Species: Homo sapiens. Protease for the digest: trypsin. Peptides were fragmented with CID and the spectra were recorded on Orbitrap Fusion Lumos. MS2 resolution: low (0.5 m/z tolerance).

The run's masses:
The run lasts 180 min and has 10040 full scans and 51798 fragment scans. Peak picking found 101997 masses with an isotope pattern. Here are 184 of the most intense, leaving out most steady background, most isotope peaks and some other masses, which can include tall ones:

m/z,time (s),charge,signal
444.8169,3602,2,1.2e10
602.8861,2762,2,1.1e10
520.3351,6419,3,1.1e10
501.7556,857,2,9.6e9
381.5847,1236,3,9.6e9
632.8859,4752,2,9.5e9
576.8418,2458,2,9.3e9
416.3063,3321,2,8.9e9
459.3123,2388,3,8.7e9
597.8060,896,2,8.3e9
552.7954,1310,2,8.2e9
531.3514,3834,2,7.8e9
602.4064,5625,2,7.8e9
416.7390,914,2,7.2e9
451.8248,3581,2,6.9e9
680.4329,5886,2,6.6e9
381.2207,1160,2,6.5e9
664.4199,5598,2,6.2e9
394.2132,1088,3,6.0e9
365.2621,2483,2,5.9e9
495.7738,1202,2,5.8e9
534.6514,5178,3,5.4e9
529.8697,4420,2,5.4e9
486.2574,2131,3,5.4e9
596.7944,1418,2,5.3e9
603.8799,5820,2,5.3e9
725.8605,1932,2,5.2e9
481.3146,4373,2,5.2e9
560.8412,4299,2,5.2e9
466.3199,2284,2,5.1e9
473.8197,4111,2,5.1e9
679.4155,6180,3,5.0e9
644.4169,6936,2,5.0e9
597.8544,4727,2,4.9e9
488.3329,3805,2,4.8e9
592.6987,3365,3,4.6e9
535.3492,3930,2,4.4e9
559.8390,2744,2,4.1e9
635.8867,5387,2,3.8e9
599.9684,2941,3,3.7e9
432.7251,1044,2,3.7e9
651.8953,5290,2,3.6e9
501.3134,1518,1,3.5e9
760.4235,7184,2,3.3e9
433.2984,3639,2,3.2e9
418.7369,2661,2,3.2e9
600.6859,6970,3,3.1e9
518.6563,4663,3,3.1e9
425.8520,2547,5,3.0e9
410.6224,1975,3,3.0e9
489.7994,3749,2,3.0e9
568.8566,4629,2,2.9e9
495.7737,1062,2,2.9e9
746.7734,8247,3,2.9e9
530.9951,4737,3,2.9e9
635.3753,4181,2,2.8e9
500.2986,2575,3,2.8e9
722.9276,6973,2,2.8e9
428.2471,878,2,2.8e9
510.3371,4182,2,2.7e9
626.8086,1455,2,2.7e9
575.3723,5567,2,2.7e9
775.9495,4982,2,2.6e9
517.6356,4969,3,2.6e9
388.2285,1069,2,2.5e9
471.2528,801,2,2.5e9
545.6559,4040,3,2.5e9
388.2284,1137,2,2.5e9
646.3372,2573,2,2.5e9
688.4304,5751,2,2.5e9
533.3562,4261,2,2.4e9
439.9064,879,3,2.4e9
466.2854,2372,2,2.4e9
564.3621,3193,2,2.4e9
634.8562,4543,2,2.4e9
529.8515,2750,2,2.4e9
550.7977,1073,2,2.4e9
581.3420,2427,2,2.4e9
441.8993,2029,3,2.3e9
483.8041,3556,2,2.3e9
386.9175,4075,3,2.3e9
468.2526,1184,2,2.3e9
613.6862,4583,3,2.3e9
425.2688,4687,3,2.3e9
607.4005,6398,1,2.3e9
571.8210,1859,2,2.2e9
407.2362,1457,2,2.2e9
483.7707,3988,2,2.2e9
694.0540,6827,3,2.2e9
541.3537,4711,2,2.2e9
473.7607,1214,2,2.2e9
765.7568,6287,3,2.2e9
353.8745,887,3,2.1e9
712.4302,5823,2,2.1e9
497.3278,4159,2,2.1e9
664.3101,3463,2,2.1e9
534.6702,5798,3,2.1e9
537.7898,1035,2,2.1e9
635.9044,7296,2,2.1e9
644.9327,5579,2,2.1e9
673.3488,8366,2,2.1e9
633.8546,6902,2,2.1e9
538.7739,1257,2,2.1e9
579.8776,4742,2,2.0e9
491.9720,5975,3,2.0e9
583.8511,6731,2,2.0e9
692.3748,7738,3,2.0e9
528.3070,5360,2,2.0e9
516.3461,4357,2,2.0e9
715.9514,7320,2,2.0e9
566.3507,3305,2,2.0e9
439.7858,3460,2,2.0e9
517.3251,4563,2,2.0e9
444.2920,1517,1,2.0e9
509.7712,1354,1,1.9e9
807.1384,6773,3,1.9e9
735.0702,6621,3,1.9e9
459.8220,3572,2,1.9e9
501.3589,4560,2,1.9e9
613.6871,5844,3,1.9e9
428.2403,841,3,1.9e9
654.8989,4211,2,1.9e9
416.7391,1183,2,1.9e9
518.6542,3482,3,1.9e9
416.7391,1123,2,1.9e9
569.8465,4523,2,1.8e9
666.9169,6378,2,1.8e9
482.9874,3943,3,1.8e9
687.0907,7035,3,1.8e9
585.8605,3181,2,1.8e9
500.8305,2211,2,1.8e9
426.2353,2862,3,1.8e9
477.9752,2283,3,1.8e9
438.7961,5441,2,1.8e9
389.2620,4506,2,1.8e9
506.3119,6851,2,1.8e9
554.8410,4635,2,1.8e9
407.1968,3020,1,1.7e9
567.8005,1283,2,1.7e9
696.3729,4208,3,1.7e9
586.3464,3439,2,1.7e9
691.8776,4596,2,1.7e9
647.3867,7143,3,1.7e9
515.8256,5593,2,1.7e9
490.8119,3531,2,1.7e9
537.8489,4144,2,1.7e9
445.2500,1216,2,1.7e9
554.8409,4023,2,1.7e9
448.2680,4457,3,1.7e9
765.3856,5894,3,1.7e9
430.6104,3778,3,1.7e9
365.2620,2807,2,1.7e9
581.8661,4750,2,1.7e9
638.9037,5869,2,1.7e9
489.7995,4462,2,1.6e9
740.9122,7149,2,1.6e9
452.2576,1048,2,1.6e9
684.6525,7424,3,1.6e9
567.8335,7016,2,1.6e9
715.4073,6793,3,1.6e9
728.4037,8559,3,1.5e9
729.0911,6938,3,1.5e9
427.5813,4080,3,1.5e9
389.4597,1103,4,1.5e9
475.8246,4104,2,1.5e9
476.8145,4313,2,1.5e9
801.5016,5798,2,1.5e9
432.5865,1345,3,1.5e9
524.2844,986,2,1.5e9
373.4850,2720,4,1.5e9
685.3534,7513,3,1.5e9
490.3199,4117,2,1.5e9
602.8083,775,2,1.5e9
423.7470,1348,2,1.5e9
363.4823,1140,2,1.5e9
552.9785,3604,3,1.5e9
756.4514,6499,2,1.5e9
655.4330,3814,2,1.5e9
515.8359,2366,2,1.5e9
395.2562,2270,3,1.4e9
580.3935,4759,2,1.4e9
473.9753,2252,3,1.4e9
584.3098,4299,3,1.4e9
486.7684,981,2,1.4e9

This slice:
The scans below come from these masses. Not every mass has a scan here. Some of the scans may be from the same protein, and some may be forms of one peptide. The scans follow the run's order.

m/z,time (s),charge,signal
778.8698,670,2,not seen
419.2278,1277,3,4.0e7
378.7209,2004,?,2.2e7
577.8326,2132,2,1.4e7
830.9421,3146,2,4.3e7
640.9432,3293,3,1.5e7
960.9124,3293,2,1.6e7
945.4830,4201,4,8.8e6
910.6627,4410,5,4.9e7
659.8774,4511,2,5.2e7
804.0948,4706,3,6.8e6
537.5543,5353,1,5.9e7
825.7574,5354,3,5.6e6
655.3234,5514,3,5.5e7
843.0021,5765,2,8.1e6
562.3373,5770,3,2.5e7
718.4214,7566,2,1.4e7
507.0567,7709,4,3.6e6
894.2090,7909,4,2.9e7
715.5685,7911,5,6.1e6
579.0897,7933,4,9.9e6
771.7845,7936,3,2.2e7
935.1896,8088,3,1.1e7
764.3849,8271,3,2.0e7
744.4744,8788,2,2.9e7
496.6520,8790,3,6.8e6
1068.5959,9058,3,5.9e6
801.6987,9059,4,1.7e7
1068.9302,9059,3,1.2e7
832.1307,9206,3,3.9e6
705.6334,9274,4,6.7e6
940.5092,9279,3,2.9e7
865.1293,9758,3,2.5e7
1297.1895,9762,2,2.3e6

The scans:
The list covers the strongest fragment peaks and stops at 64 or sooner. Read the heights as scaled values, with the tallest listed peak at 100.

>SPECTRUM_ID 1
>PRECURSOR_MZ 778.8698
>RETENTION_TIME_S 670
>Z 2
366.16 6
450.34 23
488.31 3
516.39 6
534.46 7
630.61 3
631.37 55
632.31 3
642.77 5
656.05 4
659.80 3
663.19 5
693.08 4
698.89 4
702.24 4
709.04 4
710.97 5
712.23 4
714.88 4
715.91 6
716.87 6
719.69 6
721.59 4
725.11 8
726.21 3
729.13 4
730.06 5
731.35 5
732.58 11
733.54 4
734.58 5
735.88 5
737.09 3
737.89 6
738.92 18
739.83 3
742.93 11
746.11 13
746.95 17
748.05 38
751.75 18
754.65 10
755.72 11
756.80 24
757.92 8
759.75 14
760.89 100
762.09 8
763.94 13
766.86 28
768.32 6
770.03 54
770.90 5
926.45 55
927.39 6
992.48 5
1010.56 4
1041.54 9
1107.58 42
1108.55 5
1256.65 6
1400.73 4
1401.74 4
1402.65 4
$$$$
Assignments:
mz,ion
450.34,y4
1041.54,y10
1256.65,y12 +SQ
516.39,b3 +[TMT6plex]-ASQ
731.35,b5 +NT
992.48,b8 +SSS
1107.58,b9 +N[Deamidated]
488.31,a3
770.03,precursor-H2O 2+
1108.55,b9 isotope
ID: [TMT6plex]-ASQNTSSSN[Deamidated]SSTR (high, 95%)

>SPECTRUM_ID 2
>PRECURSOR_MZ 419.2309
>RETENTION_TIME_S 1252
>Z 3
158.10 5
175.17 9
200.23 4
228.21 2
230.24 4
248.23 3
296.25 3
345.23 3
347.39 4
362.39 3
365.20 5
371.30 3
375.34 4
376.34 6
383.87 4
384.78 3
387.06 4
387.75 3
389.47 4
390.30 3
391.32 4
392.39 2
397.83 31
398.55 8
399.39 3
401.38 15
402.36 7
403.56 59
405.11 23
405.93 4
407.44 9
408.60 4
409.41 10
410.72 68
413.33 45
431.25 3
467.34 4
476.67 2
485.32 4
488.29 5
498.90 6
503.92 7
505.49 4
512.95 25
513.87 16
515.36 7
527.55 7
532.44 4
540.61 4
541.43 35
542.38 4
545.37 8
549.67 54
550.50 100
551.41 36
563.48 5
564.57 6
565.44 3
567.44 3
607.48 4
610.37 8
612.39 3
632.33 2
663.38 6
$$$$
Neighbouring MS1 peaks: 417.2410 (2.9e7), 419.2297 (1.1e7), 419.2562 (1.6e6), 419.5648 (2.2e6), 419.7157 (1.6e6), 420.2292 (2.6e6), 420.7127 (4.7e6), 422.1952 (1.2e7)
Assignments: none
ID: unknown

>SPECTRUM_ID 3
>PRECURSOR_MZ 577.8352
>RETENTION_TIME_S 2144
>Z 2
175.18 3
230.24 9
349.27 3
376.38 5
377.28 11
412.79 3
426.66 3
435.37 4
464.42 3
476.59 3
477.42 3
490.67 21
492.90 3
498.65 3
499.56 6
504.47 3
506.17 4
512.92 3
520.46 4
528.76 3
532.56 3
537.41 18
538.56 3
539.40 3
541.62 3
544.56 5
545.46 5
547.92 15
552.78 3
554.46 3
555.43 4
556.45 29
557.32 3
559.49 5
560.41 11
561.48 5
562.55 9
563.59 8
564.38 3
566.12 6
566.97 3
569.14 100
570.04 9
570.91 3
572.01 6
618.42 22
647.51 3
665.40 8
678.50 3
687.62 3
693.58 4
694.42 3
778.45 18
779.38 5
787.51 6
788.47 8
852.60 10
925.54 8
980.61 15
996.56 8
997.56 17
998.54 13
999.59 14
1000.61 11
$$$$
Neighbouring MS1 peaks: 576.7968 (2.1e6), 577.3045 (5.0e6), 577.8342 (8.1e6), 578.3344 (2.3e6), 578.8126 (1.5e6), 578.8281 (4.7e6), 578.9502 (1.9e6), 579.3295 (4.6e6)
Assignments:
mz,ion
175.18,y1 +R
537.41,y4 +PHQ
665.40,y5 +Q
778.45,y6 +L
377.28,b1 +[TMT6plex]-F
618.42,b3 +LQ
852.60,b5 +PH
980.61,b6 +Q
349.27,a1
569.14,precursor-H2O 2+
538.56,y4 isotope
779.38,y6 isotope
ID: [TMT6plex]-FLQPHQR (high, 95%)

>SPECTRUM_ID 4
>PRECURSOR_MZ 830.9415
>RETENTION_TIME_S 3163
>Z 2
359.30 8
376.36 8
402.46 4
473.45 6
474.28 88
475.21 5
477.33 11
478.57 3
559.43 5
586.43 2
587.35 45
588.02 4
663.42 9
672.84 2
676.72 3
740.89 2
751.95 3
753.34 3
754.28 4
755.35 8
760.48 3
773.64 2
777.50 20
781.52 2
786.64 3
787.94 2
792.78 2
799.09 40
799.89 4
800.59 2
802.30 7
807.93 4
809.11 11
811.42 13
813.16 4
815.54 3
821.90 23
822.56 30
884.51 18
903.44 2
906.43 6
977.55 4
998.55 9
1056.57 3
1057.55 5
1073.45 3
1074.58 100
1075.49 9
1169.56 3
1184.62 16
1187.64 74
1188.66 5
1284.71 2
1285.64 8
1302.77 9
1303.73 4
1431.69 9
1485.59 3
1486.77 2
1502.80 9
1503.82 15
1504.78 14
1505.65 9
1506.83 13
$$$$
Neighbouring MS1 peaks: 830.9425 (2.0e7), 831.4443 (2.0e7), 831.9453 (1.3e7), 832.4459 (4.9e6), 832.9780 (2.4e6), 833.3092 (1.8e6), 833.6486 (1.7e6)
Assignments:
mz,ion
376.36,y1 +K[TMT6plex]
477.33,y2 +T
663.42,y4 +GE
777.50,y5 +N
906.43,y6 +E
977.55,y7 +A
1074.58,y8 +P
1187.64,y9 +L
1302.77,y10 +D
474.28,b2 +[TMT6plex]-ED
587.35,b3 +L
755.35,b5 +PA
884.51,b6 +E
998.55,b7 +N
1184.62,b9 +GE
1285.64,b10 +T
760.48,y5-NH3
1056.57,y8-H2O
1057.55,y8-NH3
1284.71,y10-H2O
559.43,a3
821.90,precursor-H2O 2+
475.21,b2 isotope
1075.49,y8 isotope
1188.66,y9 isotope
1303.73,y10 isotope
ID: [TMT6plex]-EDLPAENGETK[TMT6plex] (very high, 99%)

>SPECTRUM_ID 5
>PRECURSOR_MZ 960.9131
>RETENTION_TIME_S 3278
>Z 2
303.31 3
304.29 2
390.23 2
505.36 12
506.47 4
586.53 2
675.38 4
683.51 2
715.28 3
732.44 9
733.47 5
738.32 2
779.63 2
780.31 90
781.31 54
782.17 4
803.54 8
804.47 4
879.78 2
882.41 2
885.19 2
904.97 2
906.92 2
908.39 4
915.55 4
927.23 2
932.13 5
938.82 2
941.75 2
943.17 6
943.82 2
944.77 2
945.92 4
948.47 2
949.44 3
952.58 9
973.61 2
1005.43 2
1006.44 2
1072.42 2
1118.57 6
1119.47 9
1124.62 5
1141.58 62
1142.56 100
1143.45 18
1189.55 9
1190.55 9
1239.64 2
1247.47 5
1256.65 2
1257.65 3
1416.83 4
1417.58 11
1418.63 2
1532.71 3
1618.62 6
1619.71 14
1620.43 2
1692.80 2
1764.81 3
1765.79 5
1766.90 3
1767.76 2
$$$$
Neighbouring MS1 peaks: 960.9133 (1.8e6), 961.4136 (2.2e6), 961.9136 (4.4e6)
Assignments:
mz,ion
303.31,y3 +AGR
675.38,y6 +PC[Carbamidomethyl]D
732.44,y7 +G
803.54,y8 +A
1141.58,y12
1256.65,y13 +D
1416.83,y14 +C[Carbamidomethyl]
390.23,b1 +[TMT6plex]-C[Carbamidomethyl]
505.36,b2 +D
780.31,b4 +C[Carbamidomethyl]D
948.47,b6 +PA
1005.43,b7 +G
1118.57,b8 +I
1189.55,b9 +A
1618.62,b13
715.28,y7-NH3
1124.62,y12-NH3
506.47,b2 isotope
733.47,y7 isotope
781.31,b4 isotope
804.47,y8 isotope
ID: [TMT6plex]-C[Carbamidomethyl]DC[Carbamidomethyl]DPAGIAGPC[Carbamidomethyl]DAGR (very high, 99%)

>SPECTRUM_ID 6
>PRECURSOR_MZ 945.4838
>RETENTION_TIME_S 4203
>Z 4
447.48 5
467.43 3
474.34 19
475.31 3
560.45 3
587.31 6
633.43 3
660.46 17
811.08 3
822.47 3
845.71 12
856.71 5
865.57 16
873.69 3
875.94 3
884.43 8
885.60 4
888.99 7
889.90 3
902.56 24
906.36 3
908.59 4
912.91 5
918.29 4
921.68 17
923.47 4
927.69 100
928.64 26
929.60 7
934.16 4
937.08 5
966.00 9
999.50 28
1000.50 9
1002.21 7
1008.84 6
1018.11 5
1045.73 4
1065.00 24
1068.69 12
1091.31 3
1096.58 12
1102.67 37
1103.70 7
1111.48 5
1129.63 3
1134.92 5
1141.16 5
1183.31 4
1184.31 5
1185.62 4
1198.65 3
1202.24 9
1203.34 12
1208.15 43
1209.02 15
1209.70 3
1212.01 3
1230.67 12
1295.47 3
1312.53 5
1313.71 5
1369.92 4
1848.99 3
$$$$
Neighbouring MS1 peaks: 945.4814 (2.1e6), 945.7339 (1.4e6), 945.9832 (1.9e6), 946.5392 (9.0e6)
Compared with scan 4, this peptide measures about 2118.04 Da heavier. The peaks in common include scan 4's b2, b3 and b6.
Assignments:
mz,ion
447.48,y2 +AK[TMT6plex]
467.43,y4 2+ +K[TMT6plex]E
560.45,y6 2+ +GE
660.46,y8 2+ +EA
845.71,y12 2+
888.99,y13 2+ +S
1018.11,y15 2+ +EE
865.57,y18 3+ +TK[TMT6plex]T
908.59,y19 3+ +E
927.69,y20 3+ +G
966.00,y21 3+ +N[Deamidated]
1065.00,y24 3+ +PAE
1141.16,y26 3+ +DL
474.34,b2 +[TMT6plex]-ED
587.31,b3 +L
884.43,b6 +PAE
999.50,b7 +N[Deamidated]
1185.62,b9 +GE
822.47,b11 2+ +TK[TMT6plex]
1002.21,b14 2+ +TEE
1129.63,b17 2+ +SPA
1230.67,b19 2+ +SD
902.56,y19-H2O 3+
921.68,y20-H2O 3+
1068.69,y16 2+ or b24 3+
1102.67,y25 3+ or y6-NH3
475.31,b2 isotope
885.60,b6 isotope
1000.50,b7 isotope
ID: [TMT6plex]-EDLPAEN[Deamidated]GETK[TMT6plex]TEESPASDEAGEK[TMT6plex]EAK[TMT6plex] (high, 95%)

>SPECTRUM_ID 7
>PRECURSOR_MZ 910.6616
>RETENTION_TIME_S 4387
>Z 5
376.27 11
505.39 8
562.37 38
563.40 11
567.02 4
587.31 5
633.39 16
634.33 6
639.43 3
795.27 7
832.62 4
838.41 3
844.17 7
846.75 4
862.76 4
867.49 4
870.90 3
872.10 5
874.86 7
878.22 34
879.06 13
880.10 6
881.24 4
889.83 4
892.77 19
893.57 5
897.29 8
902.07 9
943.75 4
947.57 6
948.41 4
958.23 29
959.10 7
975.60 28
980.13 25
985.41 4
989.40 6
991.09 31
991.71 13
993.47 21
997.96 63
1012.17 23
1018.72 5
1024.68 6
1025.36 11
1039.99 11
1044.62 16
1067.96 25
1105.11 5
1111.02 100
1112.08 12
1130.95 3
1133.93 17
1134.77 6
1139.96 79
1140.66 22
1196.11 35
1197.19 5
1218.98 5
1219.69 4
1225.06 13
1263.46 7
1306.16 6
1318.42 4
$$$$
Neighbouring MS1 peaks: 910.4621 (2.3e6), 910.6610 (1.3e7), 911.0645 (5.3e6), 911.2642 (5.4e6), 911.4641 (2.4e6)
Assignments:
mz,ion
376.27,y1 +K[TMT6plex]
505.39,y2 +E
562.37,y3 +G
633.39,y4 +A
567.02,y9 2+
1219.69,y10 +S
997.96,y24 3+
844.17,b11 2+
958.23,b13 2+ +DL
991.09,b21 3+
1067.96,b23 3+ +TE
1139.96,b25 3+ +ES
639.43,b4-H2O
1111.02,b24 3+ or y25-H2O 3+
563.40,y3 isotope
634.33,y4 isotope
ID: [TMT6plex]-QAEVANQETK[TMT6plex]EDLPAENGETK[TMT6plex]TEESPASDEAGEK[TMT6plex] isolated at M+1 (moderate, 65%); else [TMT6plex]-QAEVANQETK[TMT6plex]EDLPAEN[Deamidated]GETK[TMT6plex]TEESPASDEAGEK[TMT6plex] (very low, 15%); else other (very low, 20%)

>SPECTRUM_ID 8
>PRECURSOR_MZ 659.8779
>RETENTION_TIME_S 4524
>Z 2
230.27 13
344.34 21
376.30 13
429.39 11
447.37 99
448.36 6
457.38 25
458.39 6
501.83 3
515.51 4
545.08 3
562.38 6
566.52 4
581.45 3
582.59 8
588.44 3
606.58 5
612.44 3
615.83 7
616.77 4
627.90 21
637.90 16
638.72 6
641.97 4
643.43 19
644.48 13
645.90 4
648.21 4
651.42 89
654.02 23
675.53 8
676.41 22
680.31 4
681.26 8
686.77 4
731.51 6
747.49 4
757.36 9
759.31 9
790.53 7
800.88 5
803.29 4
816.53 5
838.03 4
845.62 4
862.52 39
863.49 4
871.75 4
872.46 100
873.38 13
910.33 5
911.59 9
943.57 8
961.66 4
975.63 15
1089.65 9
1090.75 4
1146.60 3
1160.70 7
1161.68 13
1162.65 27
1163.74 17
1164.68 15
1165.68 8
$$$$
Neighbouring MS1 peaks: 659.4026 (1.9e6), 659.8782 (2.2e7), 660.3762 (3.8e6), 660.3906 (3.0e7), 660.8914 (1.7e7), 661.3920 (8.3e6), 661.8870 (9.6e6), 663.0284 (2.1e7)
Assignments:
mz,ion
376.30,y1 +K[TMT6plex]
447.37,y2 +A
562.38,y3 +D
676.41,y4 +N
862.52,y5 +W
975.63,y6 +I
344.34,b1 +[TMT6plex]-N
457.38,b2 +I
643.43,b3 +W
757.36,b4 +N
872.46,b5 +D
943.57,b6 +A
429.39,a2 or y2-H2O
448.36,y2 isotope
458.39,b2 isotope
863.49,y5 isotope
873.38,b5 isotope
ID: [TMT6plex]-NIWNDAK[TMT6plex] (very high, 99%)

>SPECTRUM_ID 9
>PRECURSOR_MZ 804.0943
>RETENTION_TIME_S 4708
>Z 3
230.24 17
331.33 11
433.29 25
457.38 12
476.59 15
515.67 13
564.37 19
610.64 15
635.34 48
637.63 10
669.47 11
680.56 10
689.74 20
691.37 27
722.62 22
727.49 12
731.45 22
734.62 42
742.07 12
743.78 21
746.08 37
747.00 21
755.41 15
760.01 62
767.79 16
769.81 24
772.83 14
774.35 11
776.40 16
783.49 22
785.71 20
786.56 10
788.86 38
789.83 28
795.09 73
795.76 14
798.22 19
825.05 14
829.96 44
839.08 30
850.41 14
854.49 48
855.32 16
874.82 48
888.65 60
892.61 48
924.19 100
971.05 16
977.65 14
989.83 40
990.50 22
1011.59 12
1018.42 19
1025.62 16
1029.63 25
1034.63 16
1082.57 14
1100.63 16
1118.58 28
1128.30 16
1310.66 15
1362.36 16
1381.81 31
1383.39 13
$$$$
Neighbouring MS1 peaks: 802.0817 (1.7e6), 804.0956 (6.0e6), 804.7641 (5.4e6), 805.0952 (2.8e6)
Assignments:
mz,ion
433.29,y2 +GK[TMT6plex]
564.37,y3 +M
635.34,y4 +A
734.62,y5 +V
892.61,y7 +SA
1029.63,y8 +H
1100.63,y9 +A
850.41,y16 2+
977.65,y19 2+ +PTG
1034.63,y20 2+ +N
457.38,b2 +[TMT6plex]-LN
783.49,b6
854.49,b7 +A
1310.66,b12
1381.81,b13 +A
691.37,b13 2+
760.01,b14 2+ +H
839.08,b16 2+ +SA
888.65,b17 2+ +V
924.19,b18 2+ +A
989.83,b19 2+ +M
1018.42,b20 2+ +G
1011.59,y8-H2O
1082.57,y9-H2O
829.96,b16-H2O 2+
798.22,precursor-H2O 3+
855.32,b7 isotope
ID: [TMT6plex]-LNPTGAAPAGC[Carbamidomethyl]AAHSAVAMGK[TMT6plex] (very high, 99%)

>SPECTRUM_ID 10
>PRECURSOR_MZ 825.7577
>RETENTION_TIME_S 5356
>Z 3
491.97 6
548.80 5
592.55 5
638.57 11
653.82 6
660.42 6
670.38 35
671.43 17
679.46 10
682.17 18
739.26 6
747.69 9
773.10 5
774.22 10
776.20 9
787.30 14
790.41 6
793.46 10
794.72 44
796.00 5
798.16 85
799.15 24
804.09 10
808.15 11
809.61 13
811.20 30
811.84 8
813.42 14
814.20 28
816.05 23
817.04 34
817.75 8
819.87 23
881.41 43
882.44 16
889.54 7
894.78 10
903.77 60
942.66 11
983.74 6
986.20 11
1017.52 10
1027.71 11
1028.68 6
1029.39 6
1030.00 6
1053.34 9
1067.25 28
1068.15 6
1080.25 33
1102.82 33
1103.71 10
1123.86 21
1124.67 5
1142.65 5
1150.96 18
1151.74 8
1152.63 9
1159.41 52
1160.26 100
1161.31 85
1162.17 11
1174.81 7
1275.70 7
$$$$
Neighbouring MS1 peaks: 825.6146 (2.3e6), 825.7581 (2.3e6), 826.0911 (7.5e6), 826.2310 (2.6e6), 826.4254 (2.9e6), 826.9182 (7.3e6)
Assignments:
mz,ion
670.38,y6
1027.71,y7 +K[TMT6plex]
1174.81,y8 +F
1275.70,y9 +T
638.57,y9 2+
682.17,y10 2+ +S
747.69,y11 2+ +M
798.16,y12 2+ +T
942.66,y15 2+ +SSD
986.20,y16 2+ +S
1029.39,y17 2+ +S
1080.25,y18 2+ +T
679.46,b5
881.41,b7 +SD
903.77,b13 2+
1017.52,b15 2+ +PM
1067.25,b16 2+ +V
1102.82,b17 2+ +A
1150.96,b18 2+ +P
819.87,precursor-H2O 3+
671.43,y6 isotope
882.44,b7 isotope
1028.68,y7 isotope
ID: [TMT6plex]-STSSSSDTMSTFK[TMT6plex]PMVAPR (very high, 99%)

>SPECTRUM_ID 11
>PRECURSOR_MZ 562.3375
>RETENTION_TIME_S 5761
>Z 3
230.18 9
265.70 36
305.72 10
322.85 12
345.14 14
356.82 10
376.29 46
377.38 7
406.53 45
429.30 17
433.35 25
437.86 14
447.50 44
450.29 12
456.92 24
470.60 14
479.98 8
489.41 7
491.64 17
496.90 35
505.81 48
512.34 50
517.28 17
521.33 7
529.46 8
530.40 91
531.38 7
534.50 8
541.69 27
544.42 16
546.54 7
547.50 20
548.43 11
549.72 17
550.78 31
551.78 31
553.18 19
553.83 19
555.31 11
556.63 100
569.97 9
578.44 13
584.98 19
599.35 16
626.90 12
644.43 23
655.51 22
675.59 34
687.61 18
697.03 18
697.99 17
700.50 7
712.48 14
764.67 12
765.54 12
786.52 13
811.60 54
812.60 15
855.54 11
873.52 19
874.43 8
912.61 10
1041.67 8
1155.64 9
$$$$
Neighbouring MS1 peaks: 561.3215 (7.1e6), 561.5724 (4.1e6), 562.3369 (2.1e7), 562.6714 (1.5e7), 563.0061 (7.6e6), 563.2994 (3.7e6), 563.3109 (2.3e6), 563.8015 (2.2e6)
Assignments:
mz,ion
376.29,y1 +K[TMT6plex]
433.35,y2 +G
530.40,y3 +P
265.70,y3 2+
644.43,y4 +N
322.85,y4 2+
437.86,y6 2+ +TE
712.48,b4
811.60,b5 +V
406.53,b5 2+
912.61,b6 +T
456.92,b6 2+
1041.67,b7 +E
521.33,b7 2+
1155.64,b8 +N
578.44,b8 2+
626.90,b9 2+ +P
655.51,b10 2+ +G
512.34,y3-H2O or b7-H2O 2+
556.63,precursor-H2O 3+
377.38,y1 isotope
531.38,y3 isotope
812.60,b5 isotope
ID: [TMT6plex]-LQQLVTENPGK[TMT6plex] (very high, 99%)

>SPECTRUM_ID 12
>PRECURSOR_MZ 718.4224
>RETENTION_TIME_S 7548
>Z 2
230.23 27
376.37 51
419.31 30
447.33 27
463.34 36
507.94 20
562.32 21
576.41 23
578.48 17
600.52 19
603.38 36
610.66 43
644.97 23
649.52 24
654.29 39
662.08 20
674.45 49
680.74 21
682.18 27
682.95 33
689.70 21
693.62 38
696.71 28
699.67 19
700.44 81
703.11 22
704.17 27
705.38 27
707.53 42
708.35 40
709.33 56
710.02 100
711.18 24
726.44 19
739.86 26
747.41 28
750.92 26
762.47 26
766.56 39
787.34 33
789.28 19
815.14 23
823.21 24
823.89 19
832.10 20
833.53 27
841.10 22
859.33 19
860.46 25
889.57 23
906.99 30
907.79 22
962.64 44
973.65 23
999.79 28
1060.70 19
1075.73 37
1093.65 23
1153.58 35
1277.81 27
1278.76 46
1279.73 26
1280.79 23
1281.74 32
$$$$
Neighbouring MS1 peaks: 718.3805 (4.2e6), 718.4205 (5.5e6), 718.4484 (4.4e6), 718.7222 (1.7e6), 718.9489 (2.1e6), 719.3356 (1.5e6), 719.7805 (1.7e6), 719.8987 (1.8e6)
Assignments:
mz,ion
376.37,y1 +K[TMT6plex]
562.32,y2 +W
649.52,y3 +S
762.47,y4 +L
833.53,y5 +A
962.64,y6 +E
1075.73,y7 +L
603.38,b3 +[TMT6plex]-MLE
674.45,b4 +A
1060.70,b7 +LSW
709.33,precursor-H2O 2+
ID: [TMT6plex]-MLEALSWK[TMT6plex] (very high, 99%)

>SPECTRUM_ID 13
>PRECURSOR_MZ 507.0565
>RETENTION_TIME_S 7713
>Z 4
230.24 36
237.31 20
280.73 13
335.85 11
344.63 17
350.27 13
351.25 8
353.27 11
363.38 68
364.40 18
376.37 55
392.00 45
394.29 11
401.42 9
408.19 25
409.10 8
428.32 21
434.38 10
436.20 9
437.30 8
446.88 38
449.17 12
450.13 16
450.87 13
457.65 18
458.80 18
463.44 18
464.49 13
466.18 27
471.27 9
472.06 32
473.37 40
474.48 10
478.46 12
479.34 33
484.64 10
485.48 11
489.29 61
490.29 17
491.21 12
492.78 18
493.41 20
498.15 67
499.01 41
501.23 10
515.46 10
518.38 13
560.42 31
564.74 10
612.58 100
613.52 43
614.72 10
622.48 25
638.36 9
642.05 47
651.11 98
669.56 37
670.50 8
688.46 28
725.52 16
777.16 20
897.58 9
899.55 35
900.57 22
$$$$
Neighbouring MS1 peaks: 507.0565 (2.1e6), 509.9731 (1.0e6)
Assignments:
mz,ion
376.37,y1 +K[TMT6plex]
473.37,y2 +P
237.31,y2 2+
560.42,y3 +S
280.73,y3 2+
688.46,y4 +Q
401.42,y5 2+ +I
515.46,y7 2+ +NN
622.48,y9 2+ +DV
651.11,y10 2+ +G
725.52,b5
669.56,b11 2+
777.16,b13 2+ +QS
612.58,b4 or b10 2+
897.58,b7 or y6-H2O
474.48,y2 isotope
ID: [TMT6plex]-VLGILGDVNNIQSPK[TMT6plex] (very high, 99%)

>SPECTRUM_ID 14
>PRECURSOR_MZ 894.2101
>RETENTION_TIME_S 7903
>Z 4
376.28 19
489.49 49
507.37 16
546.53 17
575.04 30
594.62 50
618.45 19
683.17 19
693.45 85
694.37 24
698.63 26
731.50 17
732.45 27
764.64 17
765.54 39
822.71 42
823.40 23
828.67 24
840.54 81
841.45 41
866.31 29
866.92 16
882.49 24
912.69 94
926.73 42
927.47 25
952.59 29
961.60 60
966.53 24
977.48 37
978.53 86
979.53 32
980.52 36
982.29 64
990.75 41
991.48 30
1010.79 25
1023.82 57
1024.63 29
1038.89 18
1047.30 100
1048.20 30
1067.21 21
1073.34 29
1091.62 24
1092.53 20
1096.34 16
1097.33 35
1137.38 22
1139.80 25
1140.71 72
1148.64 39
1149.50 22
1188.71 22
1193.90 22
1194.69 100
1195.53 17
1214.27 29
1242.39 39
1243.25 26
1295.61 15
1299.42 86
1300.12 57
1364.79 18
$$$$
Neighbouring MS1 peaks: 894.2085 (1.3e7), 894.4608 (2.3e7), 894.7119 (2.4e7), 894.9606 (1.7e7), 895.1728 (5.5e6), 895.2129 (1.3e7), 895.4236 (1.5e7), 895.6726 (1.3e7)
Assignments:
mz,ion
376.28,y1 +K[TMT6plex]
507.37,y2 +M
693.45,y4 +GE
840.54,y5 +F
977.48,y6 +H
594.62,y8 2+ +PL
926.73,y14 2+
990.75,y15 2+ +Q
1047.30,y16 2+ +I
698.63,y16 3+
731.50,y17 3+ +V
1242.39,y20 2+ +GFS
828.67,y20 3+
866.31,y21 3+ +I
952.59,y24 3+ +GSD
978.53,b8
1091.62,b9 +I
1148.64,b10 +G
1295.61,b11 +F
1023.82,b18 2+
1073.34,b19 2+ +V
1137.38,b20 2+ +Q
1299.42,b23 2+ +NPL
1067.21,b28 3+
1364.79,b12-H2O
694.37,y4 isotope
841.45,y5 isotope
979.53,b8 isotope
1092.53,b9 isotope
1149.50,b10 isotope
ID: [TMT6plex]-GVMTTGSDIGFSVIQAHDVQNPLHFGEMK[TMT6plex] (very high, 99%)

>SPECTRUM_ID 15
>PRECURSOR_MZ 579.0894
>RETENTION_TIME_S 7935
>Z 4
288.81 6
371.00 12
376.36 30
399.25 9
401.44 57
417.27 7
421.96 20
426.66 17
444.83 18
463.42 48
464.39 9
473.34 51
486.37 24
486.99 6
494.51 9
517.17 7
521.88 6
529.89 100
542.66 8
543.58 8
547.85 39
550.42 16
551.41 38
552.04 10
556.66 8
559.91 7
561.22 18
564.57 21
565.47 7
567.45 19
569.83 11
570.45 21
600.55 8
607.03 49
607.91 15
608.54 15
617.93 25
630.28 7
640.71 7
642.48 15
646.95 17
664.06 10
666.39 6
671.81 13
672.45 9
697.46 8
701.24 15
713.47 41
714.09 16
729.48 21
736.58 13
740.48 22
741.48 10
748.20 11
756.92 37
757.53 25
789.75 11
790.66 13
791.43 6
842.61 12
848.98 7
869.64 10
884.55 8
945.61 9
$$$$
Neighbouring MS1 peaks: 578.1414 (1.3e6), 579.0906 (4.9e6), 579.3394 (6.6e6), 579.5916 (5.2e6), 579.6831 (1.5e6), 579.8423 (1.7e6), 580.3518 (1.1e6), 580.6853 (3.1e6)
Assignments:
mz,ion
376.36,y1 +K[TMT6plex]
463.42,y2 +S
288.81,y3 2+ +I
401.44,y5 2+ +PQ
444.83,y6 2+ +S
494.51,y7 2+ +V
551.41,y8 2+ +N
736.58,y11 2+ +EQL
630.28,b4
729.48,b5 +V
550.42,b8 2+ +LEQ
607.03,b9 2+ +L
664.06,b10 2+ +N
713.47,b11 2+ +V
756.92,b12 2+ +S
869.64,b14 2+ +PQ
748.20,b12-H2O 2+
842.61,b6 or y13 2+
464.39,y2 isotope
ID: [TMT6plex]-AELSVLEQLNVSPQISK[TMT6plex] (very high, 99%)

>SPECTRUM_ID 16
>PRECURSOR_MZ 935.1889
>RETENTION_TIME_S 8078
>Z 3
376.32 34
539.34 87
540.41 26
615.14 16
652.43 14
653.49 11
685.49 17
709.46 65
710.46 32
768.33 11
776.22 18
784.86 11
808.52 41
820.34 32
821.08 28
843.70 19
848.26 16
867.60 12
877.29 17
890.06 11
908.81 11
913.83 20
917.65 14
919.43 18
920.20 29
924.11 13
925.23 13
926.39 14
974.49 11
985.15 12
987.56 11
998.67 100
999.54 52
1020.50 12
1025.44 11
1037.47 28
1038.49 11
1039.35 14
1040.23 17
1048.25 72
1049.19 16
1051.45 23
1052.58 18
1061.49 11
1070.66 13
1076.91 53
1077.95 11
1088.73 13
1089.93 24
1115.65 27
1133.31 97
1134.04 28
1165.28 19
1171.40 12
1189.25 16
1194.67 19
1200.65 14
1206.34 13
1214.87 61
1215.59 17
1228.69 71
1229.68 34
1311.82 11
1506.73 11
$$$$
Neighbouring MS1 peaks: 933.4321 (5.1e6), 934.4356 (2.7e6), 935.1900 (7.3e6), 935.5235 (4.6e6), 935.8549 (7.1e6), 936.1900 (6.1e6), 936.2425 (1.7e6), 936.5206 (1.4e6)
Assignments:
mz,ion
376.32,y1 +K[TMT6plex]
539.34,y2 +Y
652.43,y3 +I
709.46,y4 +G
808.52,y5 +V
685.49,b4
987.56,b8
1115.65,b9 +Q
1228.69,b10 +L
784.86,b14 2+
820.34,b15 2+ +A
877.29,b16 2+ +L
998.67,b18 2+ +NE
1048.25,b19 2+ +V
1076.91,b20 2+ +G
1133.31,b21 2+ +I
1214.87,b22 2+ +Y
925.23,b17-H2O 2+
1200.65,a10
540.41,y2 isotope
710.46,y4 isotope
1229.68,b10 isotope
ID: [TMT6plex]-DVLQSASGQLPATAALNEVGIYK[TMT6plex] (very high, 99%)

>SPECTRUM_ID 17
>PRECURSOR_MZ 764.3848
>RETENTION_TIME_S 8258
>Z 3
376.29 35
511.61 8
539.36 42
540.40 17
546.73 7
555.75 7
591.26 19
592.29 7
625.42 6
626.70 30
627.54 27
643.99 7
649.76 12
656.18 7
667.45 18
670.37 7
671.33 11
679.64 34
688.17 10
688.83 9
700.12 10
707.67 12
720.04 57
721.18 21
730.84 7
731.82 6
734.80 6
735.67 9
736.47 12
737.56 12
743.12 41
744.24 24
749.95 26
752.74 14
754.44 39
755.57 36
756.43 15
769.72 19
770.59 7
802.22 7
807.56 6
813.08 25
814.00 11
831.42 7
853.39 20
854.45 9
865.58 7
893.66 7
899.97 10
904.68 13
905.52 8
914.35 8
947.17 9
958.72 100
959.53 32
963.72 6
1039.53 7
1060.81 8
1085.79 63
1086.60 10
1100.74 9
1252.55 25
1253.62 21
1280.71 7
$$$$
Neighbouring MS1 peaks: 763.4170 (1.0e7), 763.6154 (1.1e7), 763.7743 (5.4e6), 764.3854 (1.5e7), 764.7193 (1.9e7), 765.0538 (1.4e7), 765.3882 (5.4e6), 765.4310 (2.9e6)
Assignments:
mz,ion
376.29,y1 +K[TMT6plex]
539.36,y2 +Y
667.45,y3 +Q
754.44,y4 +S
853.39,y5 +V
1039.53,y6 +W
743.12,y11 2+
807.56,b5
1252.55,b10
626.70,b10 2+
720.04,b11 2+ +W
813.08,b13 2+ +VS
958.72,b15 2+ +QY
736.47,y4-H2O
591.26,b9 2+ or y8 2+
540.40,y2 isotope
854.45,y5 isotope
1253.62,b10 isotope
ID: [TMT6plex]-MDSMLSSEAAWVSQYK[TMT6plex] (very high, 99%)

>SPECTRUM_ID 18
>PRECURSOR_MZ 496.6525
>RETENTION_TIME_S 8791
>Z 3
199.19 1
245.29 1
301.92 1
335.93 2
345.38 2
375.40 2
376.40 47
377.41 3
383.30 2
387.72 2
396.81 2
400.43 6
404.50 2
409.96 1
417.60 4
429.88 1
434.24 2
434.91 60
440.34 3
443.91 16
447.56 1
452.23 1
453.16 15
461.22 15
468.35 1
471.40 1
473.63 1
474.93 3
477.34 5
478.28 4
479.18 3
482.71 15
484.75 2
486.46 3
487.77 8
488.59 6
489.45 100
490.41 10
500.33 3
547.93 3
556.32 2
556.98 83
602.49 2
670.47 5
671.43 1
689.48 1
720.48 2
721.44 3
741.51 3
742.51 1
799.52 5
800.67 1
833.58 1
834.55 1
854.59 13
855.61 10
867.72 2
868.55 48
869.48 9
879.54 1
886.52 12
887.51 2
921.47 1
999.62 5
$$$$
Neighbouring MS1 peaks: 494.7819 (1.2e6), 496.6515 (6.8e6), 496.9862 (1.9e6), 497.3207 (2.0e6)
Assignments:
mz,ion
376.40,y1 +K[TMT6plex]
489.45,y2 +I
689.48,y4 +SL
345.38,y4 2+
670.47,b4
335.93,b4 2+
799.52,b5 +E
400.43,b5 2+
886.52,b6 +S
443.91,b6 2+
999.62,b7 +L
500.33,b7 2+
556.98,b8 2+ +I
440.34,b2-H2O
868.55,b6-H2O
434.91,b6-H2O 2+
547.93,b8-H2O 2+
377.41,y1 isotope
490.41,y2 isotope
671.43,b4 isotope
800.67,b5 isotope
869.48,b6-H2O isotope
887.51,b6 isotope
ID: [TMT6plex]-LDVLESLIK[TMT6plex] (very high, 99%)

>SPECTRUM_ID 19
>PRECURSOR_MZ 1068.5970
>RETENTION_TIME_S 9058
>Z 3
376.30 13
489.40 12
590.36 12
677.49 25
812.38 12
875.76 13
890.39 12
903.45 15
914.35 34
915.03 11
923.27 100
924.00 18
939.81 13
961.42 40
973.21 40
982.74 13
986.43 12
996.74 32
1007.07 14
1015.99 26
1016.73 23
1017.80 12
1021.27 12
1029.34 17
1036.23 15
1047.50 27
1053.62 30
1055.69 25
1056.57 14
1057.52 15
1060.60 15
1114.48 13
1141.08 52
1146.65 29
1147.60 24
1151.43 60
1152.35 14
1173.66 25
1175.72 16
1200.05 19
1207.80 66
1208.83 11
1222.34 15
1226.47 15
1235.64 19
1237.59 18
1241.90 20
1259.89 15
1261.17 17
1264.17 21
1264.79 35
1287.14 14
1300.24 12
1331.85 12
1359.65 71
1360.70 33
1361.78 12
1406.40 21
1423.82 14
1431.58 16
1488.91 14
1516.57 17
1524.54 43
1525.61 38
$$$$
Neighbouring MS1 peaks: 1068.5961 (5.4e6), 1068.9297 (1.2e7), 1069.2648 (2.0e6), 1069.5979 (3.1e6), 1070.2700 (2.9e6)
Assignments:
mz,ion
376.30,y1 +K[TMT6plex]
489.40,y2 +L
590.36,y3 +T
677.49,y4 +S
903.45,y6 +LI
1146.65,y8 +EN
1259.89,y9 +I
923.27,y12 2+ +K[TMT6plex]NN
1015.99,y14 2+ +AD
1222.34,y18 2+
1431.58,y21 2+ +C[Carbamidomethyl]EE
890.39,b5
961.42,b6 +A
1060.60,b7 +V
1173.66,b8 +I
1359.65,b10 +AD
973.21,b13 2+ +K[TMT6plex]NN
1151.43,b16 2+ +IEN
1207.80,b17 2+ +L
1264.17,b18 2+ +I
1007.07,y14-H2O 2+
1147.60,y8 isotope
1360.70,b10 isotope
ID: [TMT6plex]-LC[Carbamidomethyl]EEEAVIADK[TMT6plex]NNIENLISTLK[TMT6plex] (very high, 99%)

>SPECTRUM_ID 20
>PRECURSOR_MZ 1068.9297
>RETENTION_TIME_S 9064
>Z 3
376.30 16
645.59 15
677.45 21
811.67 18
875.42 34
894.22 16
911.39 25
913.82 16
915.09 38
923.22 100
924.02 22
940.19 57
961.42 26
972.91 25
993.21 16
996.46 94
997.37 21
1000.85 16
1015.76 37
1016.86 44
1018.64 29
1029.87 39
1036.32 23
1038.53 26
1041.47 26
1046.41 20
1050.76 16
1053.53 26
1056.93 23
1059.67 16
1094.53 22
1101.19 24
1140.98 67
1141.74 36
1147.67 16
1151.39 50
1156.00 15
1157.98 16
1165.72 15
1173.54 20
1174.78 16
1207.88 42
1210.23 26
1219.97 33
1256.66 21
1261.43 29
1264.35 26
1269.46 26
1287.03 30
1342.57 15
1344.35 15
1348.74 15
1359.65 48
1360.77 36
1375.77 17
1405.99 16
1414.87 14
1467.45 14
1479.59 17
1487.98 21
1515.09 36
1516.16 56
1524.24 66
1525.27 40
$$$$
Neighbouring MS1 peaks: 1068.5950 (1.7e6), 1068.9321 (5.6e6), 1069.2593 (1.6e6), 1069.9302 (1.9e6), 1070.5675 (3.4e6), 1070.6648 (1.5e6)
Assignments:
mz,ion
376.30,y1 +K[TMT6plex]
677.45,y4 +STL
1487.98,y11
923.22,y12 2+ +K[TMT6plex]
1157.98,y17 2+
1287.03,y19 2+ +EE
961.42,b6
1173.54,b8 +VI
1359.65,b10 +AD
972.91,b13 2+ +K[TMT6plex]NN
1029.87,b14 2+ +I
1094.53,b15 2+ +E
1151.39,b16 2+ +N
1207.88,b17 2+ +L
1264.35,b18 2+ +I
1414.87,b21 2+ +STL
1405.99,b21-H2O 2+
1360.77,b10 isotope
ID: [TMT6plex]-LC[Carbamidomethyl]EEEAVIADK[TMT6plex]NNIENLISTLK[TMT6plex] isolated at M+1 (high, 90%); else [TMT6plex]-LC[Carbamidomethyl]EEEAVIADK[TMT6plex]NNIEN[Deamidated]LISTLK[TMT6plex] (very low, 10%)

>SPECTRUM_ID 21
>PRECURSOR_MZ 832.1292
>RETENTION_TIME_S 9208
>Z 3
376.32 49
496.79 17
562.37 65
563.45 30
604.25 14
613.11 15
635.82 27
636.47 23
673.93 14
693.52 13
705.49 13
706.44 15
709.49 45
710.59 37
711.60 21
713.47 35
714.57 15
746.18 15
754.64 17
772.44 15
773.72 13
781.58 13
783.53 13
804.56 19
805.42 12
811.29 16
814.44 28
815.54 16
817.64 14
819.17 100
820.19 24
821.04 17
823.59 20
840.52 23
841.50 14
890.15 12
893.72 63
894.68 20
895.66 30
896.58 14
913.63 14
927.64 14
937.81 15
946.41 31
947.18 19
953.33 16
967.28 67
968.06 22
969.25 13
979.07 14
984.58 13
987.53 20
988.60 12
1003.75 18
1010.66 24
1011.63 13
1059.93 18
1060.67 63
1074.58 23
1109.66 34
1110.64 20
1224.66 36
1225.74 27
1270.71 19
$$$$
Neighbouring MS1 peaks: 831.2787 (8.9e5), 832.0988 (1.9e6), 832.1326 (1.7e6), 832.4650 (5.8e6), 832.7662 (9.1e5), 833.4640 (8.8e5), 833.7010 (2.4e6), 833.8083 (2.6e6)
Assignments:
mz,ion
376.32,y1 +K[TMT6plex]
562.37,y2 +W
709.49,y3 +F
840.52,y4 +M
987.53,y5 +F
1074.58,y6 +S
1270.71,y8 +PV
635.82,y8 2+
693.52,y9 2+ +D
713.47,b4
1010.66,b7 +PTV
1109.66,b8 +V
1224.66,b9 +D
613.11,b9 2+
754.64,b12 2+ +PVS
893.72,b14 2+ +FM
967.28,b15 2+ +F
819.17,b13-H2O 2+
563.45,y2 isotope
714.57,b4 isotope
841.50,y4 isotope
988.60,y5 isotope
1011.63,b7 isotope
1110.64,b8 isotope
1225.74,b9 isotope
ID: [TMT6plex]-EIIQPTVVDPVSFMFWK[TMT6plex] (very high, 99%)

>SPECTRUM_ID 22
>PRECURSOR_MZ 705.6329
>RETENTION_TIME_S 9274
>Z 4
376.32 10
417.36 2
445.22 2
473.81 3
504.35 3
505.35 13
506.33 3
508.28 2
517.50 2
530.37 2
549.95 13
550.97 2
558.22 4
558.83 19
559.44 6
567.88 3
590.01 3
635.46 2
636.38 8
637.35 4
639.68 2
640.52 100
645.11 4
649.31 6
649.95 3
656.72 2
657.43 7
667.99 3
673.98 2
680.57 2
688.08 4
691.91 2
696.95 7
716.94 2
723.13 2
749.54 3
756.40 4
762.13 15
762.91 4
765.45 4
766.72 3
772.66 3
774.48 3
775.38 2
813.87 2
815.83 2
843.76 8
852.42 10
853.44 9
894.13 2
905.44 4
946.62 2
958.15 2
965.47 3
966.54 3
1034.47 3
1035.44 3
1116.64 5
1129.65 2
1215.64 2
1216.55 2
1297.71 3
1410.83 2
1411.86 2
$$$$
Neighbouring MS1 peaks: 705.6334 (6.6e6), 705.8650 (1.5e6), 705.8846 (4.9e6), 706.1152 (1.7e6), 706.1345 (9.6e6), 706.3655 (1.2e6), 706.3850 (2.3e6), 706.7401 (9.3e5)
Assignments:
mz,ion
376.32,y1 +K[TMT6plex]
505.35,y2 +E
636.38,y3 +M
765.45,y4 +E
852.42,y5 +S
965.47,y6 +I
1215.64,y8 +SY
762.13,y11 2+ +IPP
843.76,y12 2+ +Y
894.13,y13 2+ +T
946.62,b6
1297.71,b9 +STY
1410.83,b10 +I
1116.64,b8-H2O
640.52,b9-H2O 2+
506.33,y2 isotope
637.35,y3 isotope
1411.86,b10 isotope
ID: [TMT6plex]-ILTFLESTYIPPSYISEMEK[TMT6plex] (very high, 99%)

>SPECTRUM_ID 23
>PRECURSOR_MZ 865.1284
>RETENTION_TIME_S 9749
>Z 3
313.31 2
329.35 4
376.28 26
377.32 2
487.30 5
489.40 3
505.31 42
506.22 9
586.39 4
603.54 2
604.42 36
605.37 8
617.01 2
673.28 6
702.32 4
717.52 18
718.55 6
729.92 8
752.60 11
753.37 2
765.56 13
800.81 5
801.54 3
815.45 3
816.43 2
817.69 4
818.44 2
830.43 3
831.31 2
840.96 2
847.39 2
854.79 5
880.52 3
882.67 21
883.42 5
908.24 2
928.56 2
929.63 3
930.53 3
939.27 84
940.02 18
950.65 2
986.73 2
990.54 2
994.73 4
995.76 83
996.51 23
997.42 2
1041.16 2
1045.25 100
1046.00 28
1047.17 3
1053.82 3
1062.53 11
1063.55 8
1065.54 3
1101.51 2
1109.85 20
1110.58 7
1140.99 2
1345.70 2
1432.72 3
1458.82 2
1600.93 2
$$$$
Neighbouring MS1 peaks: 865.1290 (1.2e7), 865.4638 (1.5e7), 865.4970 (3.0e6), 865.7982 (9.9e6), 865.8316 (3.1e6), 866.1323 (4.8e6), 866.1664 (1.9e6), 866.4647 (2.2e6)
Assignments:
mz,ion
376.28,y1 +K[TMT6plex]
505.31,y2 +E
604.42,y3 +V
717.52,y4 +L
830.43,y5 +L
329.35,b1 +[TMT6plex]-V
1062.53,b7
1432.72,b10 +PSW
752.60,b11 2+ +A
882.67,b13 2+ +ME
939.27,b14 2+ +L
995.76,b15 2+ +L
1045.25,b16 2+ +V
1109.85,b17 2+ +E
487.30,y2-H2O
586.39,y3-H2O
377.32,y1 isotope
506.22,y2 isotope
605.37,y3 isotope
718.55,y4 isotope
831.31,y5 isotope
1063.55,b7 isotope
ID: [TMT6plex]-VPTWSDFPSWAMELLVEK[TMT6plex] (very high, 98%)

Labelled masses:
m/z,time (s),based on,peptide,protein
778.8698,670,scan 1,[TMT6plex]-ASQNTSSSN[Deamidated]SSTR,ZFR
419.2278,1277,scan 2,no label,-
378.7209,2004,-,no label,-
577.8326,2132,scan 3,[TMT6plex]-FLQPHQR,SDAD1
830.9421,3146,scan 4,[TMT6plex]-EDLPAENGETK[TMT6plex],HMGN1
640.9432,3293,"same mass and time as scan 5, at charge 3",[TMT6plex]-C[Carbamidomethyl]DC[Carbamidomethyl]DPAGIAGPC[Carbamidomethyl]DAGR,LAMC2
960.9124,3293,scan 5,[TMT6plex]-C[Carbamidomethyl]DC[Carbamidomethyl]DPAGIAGPC[Carbamidomethyl]DAGR,LAMC2
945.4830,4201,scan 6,[TMT6plex]-EDLPAEN[Deamidated]GETK[TMT6plex]TEESPASDEAGEK[TMT6plex]EAK[TMT6plex],HMGN1
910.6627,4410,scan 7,[TMT6plex]-QAEVANQETK[TMT6plex]EDLPAENGETK[TMT6plex]TEESPASDEAGEK[TMT6plex] isolated at M+1 (uncertain),"HMGN1, if the peptide is right"
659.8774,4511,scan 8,[TMT6plex]-NIWNDAK[TMT6plex],SDAD1
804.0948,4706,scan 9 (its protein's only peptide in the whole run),[TMT6plex]-LNPTGAAPAGC[Carbamidomethyl]AAHSAVAMGK[TMT6plex],RABEPK (rests on one peptide)
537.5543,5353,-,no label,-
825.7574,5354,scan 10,[TMT6plex]-STSSSSDTMSTFK[TMT6plex]PMVAPR,SRGAP1
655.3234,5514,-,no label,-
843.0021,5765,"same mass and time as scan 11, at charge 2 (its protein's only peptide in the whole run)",[TMT6plex]-LQQLVTENPGK[TMT6plex],MB21D2 (rests on one peptide)
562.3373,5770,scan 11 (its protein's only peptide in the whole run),[TMT6plex]-LQQLVTENPGK[TMT6plex],MB21D2 (rests on one peptide)
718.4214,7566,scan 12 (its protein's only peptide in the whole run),[TMT6plex]-MLEALSWK[TMT6plex],CMTR2 (rests on one peptide)
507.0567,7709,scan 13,[TMT6plex]-VLGILGDVNNIQSPK[TMT6plex],RALGAPA2
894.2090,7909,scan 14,[TMT6plex]-GVMTTGSDIGFSVIQAHDVQNPLHFGEMK[TMT6plex],NUP210
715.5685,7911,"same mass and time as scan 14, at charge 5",[TMT6plex]-GVMTTGSDIGFSVIQAHDVQNPLHFGEMK[TMT6plex],NUP210
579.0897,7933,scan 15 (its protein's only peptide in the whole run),[TMT6plex]-AELSVLEQLNVSPQISK[TMT6plex],TRMT5 (rests on one peptide)
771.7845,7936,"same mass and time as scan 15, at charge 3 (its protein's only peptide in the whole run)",[TMT6plex]-AELSVLEQLNVSPQISK[TMT6plex],TRMT5 (rests on one peptide)
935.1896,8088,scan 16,[TMT6plex]-DVLQSASGQLPATAALNEVGIYK[TMT6plex],RINT1
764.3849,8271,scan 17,[TMT6plex]-MDSMLSSEAAWVSQYK[TMT6plex],RINT1
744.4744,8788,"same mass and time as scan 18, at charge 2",[TMT6plex]-LDVLESLIK[TMT6plex],DST
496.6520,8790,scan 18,[TMT6plex]-LDVLESLIK[TMT6plex],DST
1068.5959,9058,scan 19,[TMT6plex]-LC[Carbamidomethyl]EEEAVIADK[TMT6plex]NNIENLISTLK[TMT6plex],DST
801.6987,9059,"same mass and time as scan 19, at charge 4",[TMT6plex]-LC[Carbamidomethyl]EEEAVIADK[TMT6plex]NNIENLISTLK[TMT6plex],DST
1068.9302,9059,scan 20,[TMT6plex]-LC[Carbamidomethyl]EEEAVIADK[TMT6plex]NNIENLISTLK[TMT6plex] isolated at M+1,DST
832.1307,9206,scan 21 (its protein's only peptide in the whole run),[TMT6plex]-EIIQPTVVDPVSFMFWK[TMT6plex],MTHFR (rests on one peptide)
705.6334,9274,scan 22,[TMT6plex]-ILTFLESTYIPPSYISEMEK[TMT6plex],NUP210
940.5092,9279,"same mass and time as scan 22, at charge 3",[TMT6plex]-ILTFLESTYIPPSYISEMEK[TMT6plex],NUP210
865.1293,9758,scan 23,[TMT6plex]-VPTWSDFPSWAMELLVEK[TMT6plex],ZFR
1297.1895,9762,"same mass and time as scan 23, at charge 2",[TMT6plex]-VPTWSDFPSWAMELLVEK[TMT6plex],ZFR

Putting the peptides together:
- Scans 1 and 23: 2 peptides of Zinc finger RNA-binding protein (ZFR, Q96KR1). These scans cover residues 364-376 and 936-953 of its 1074 residues.
- Scans 3 and 8: 2 peptides of Protein SDA1 homolog (SDAD1, Q9NVU7). These scans cover residues 191-197 and 342-348 of its 687 residues.
- Scans 4 and 6: 2 peptides of Non-histone chromosomal protein HMG-14 (HMGN1, P05114). These scans cover residues 72-98 of its 100 residues. Scan 7 may belong here too.
- Scans 14 and 22: 2 peptides of Nuclear pore membrane glycoprotein 210 (NUP210, Q8TEM1). These scans cover residues 179-198 and 501-529 of its 1887 residues.
- Scans 16 and 17: 2 peptides of RAD50-interacting protein 1 (RINT1, Q6NUQ1). These scans cover residues 450-465 and 749-771 of its 792 residues.
- Scans 18, 19 and 20: 2 peptides of Dystonin (DST, Q03001). These scans cover residues 1195-1216 and 4879-4887 of its 7570 residues.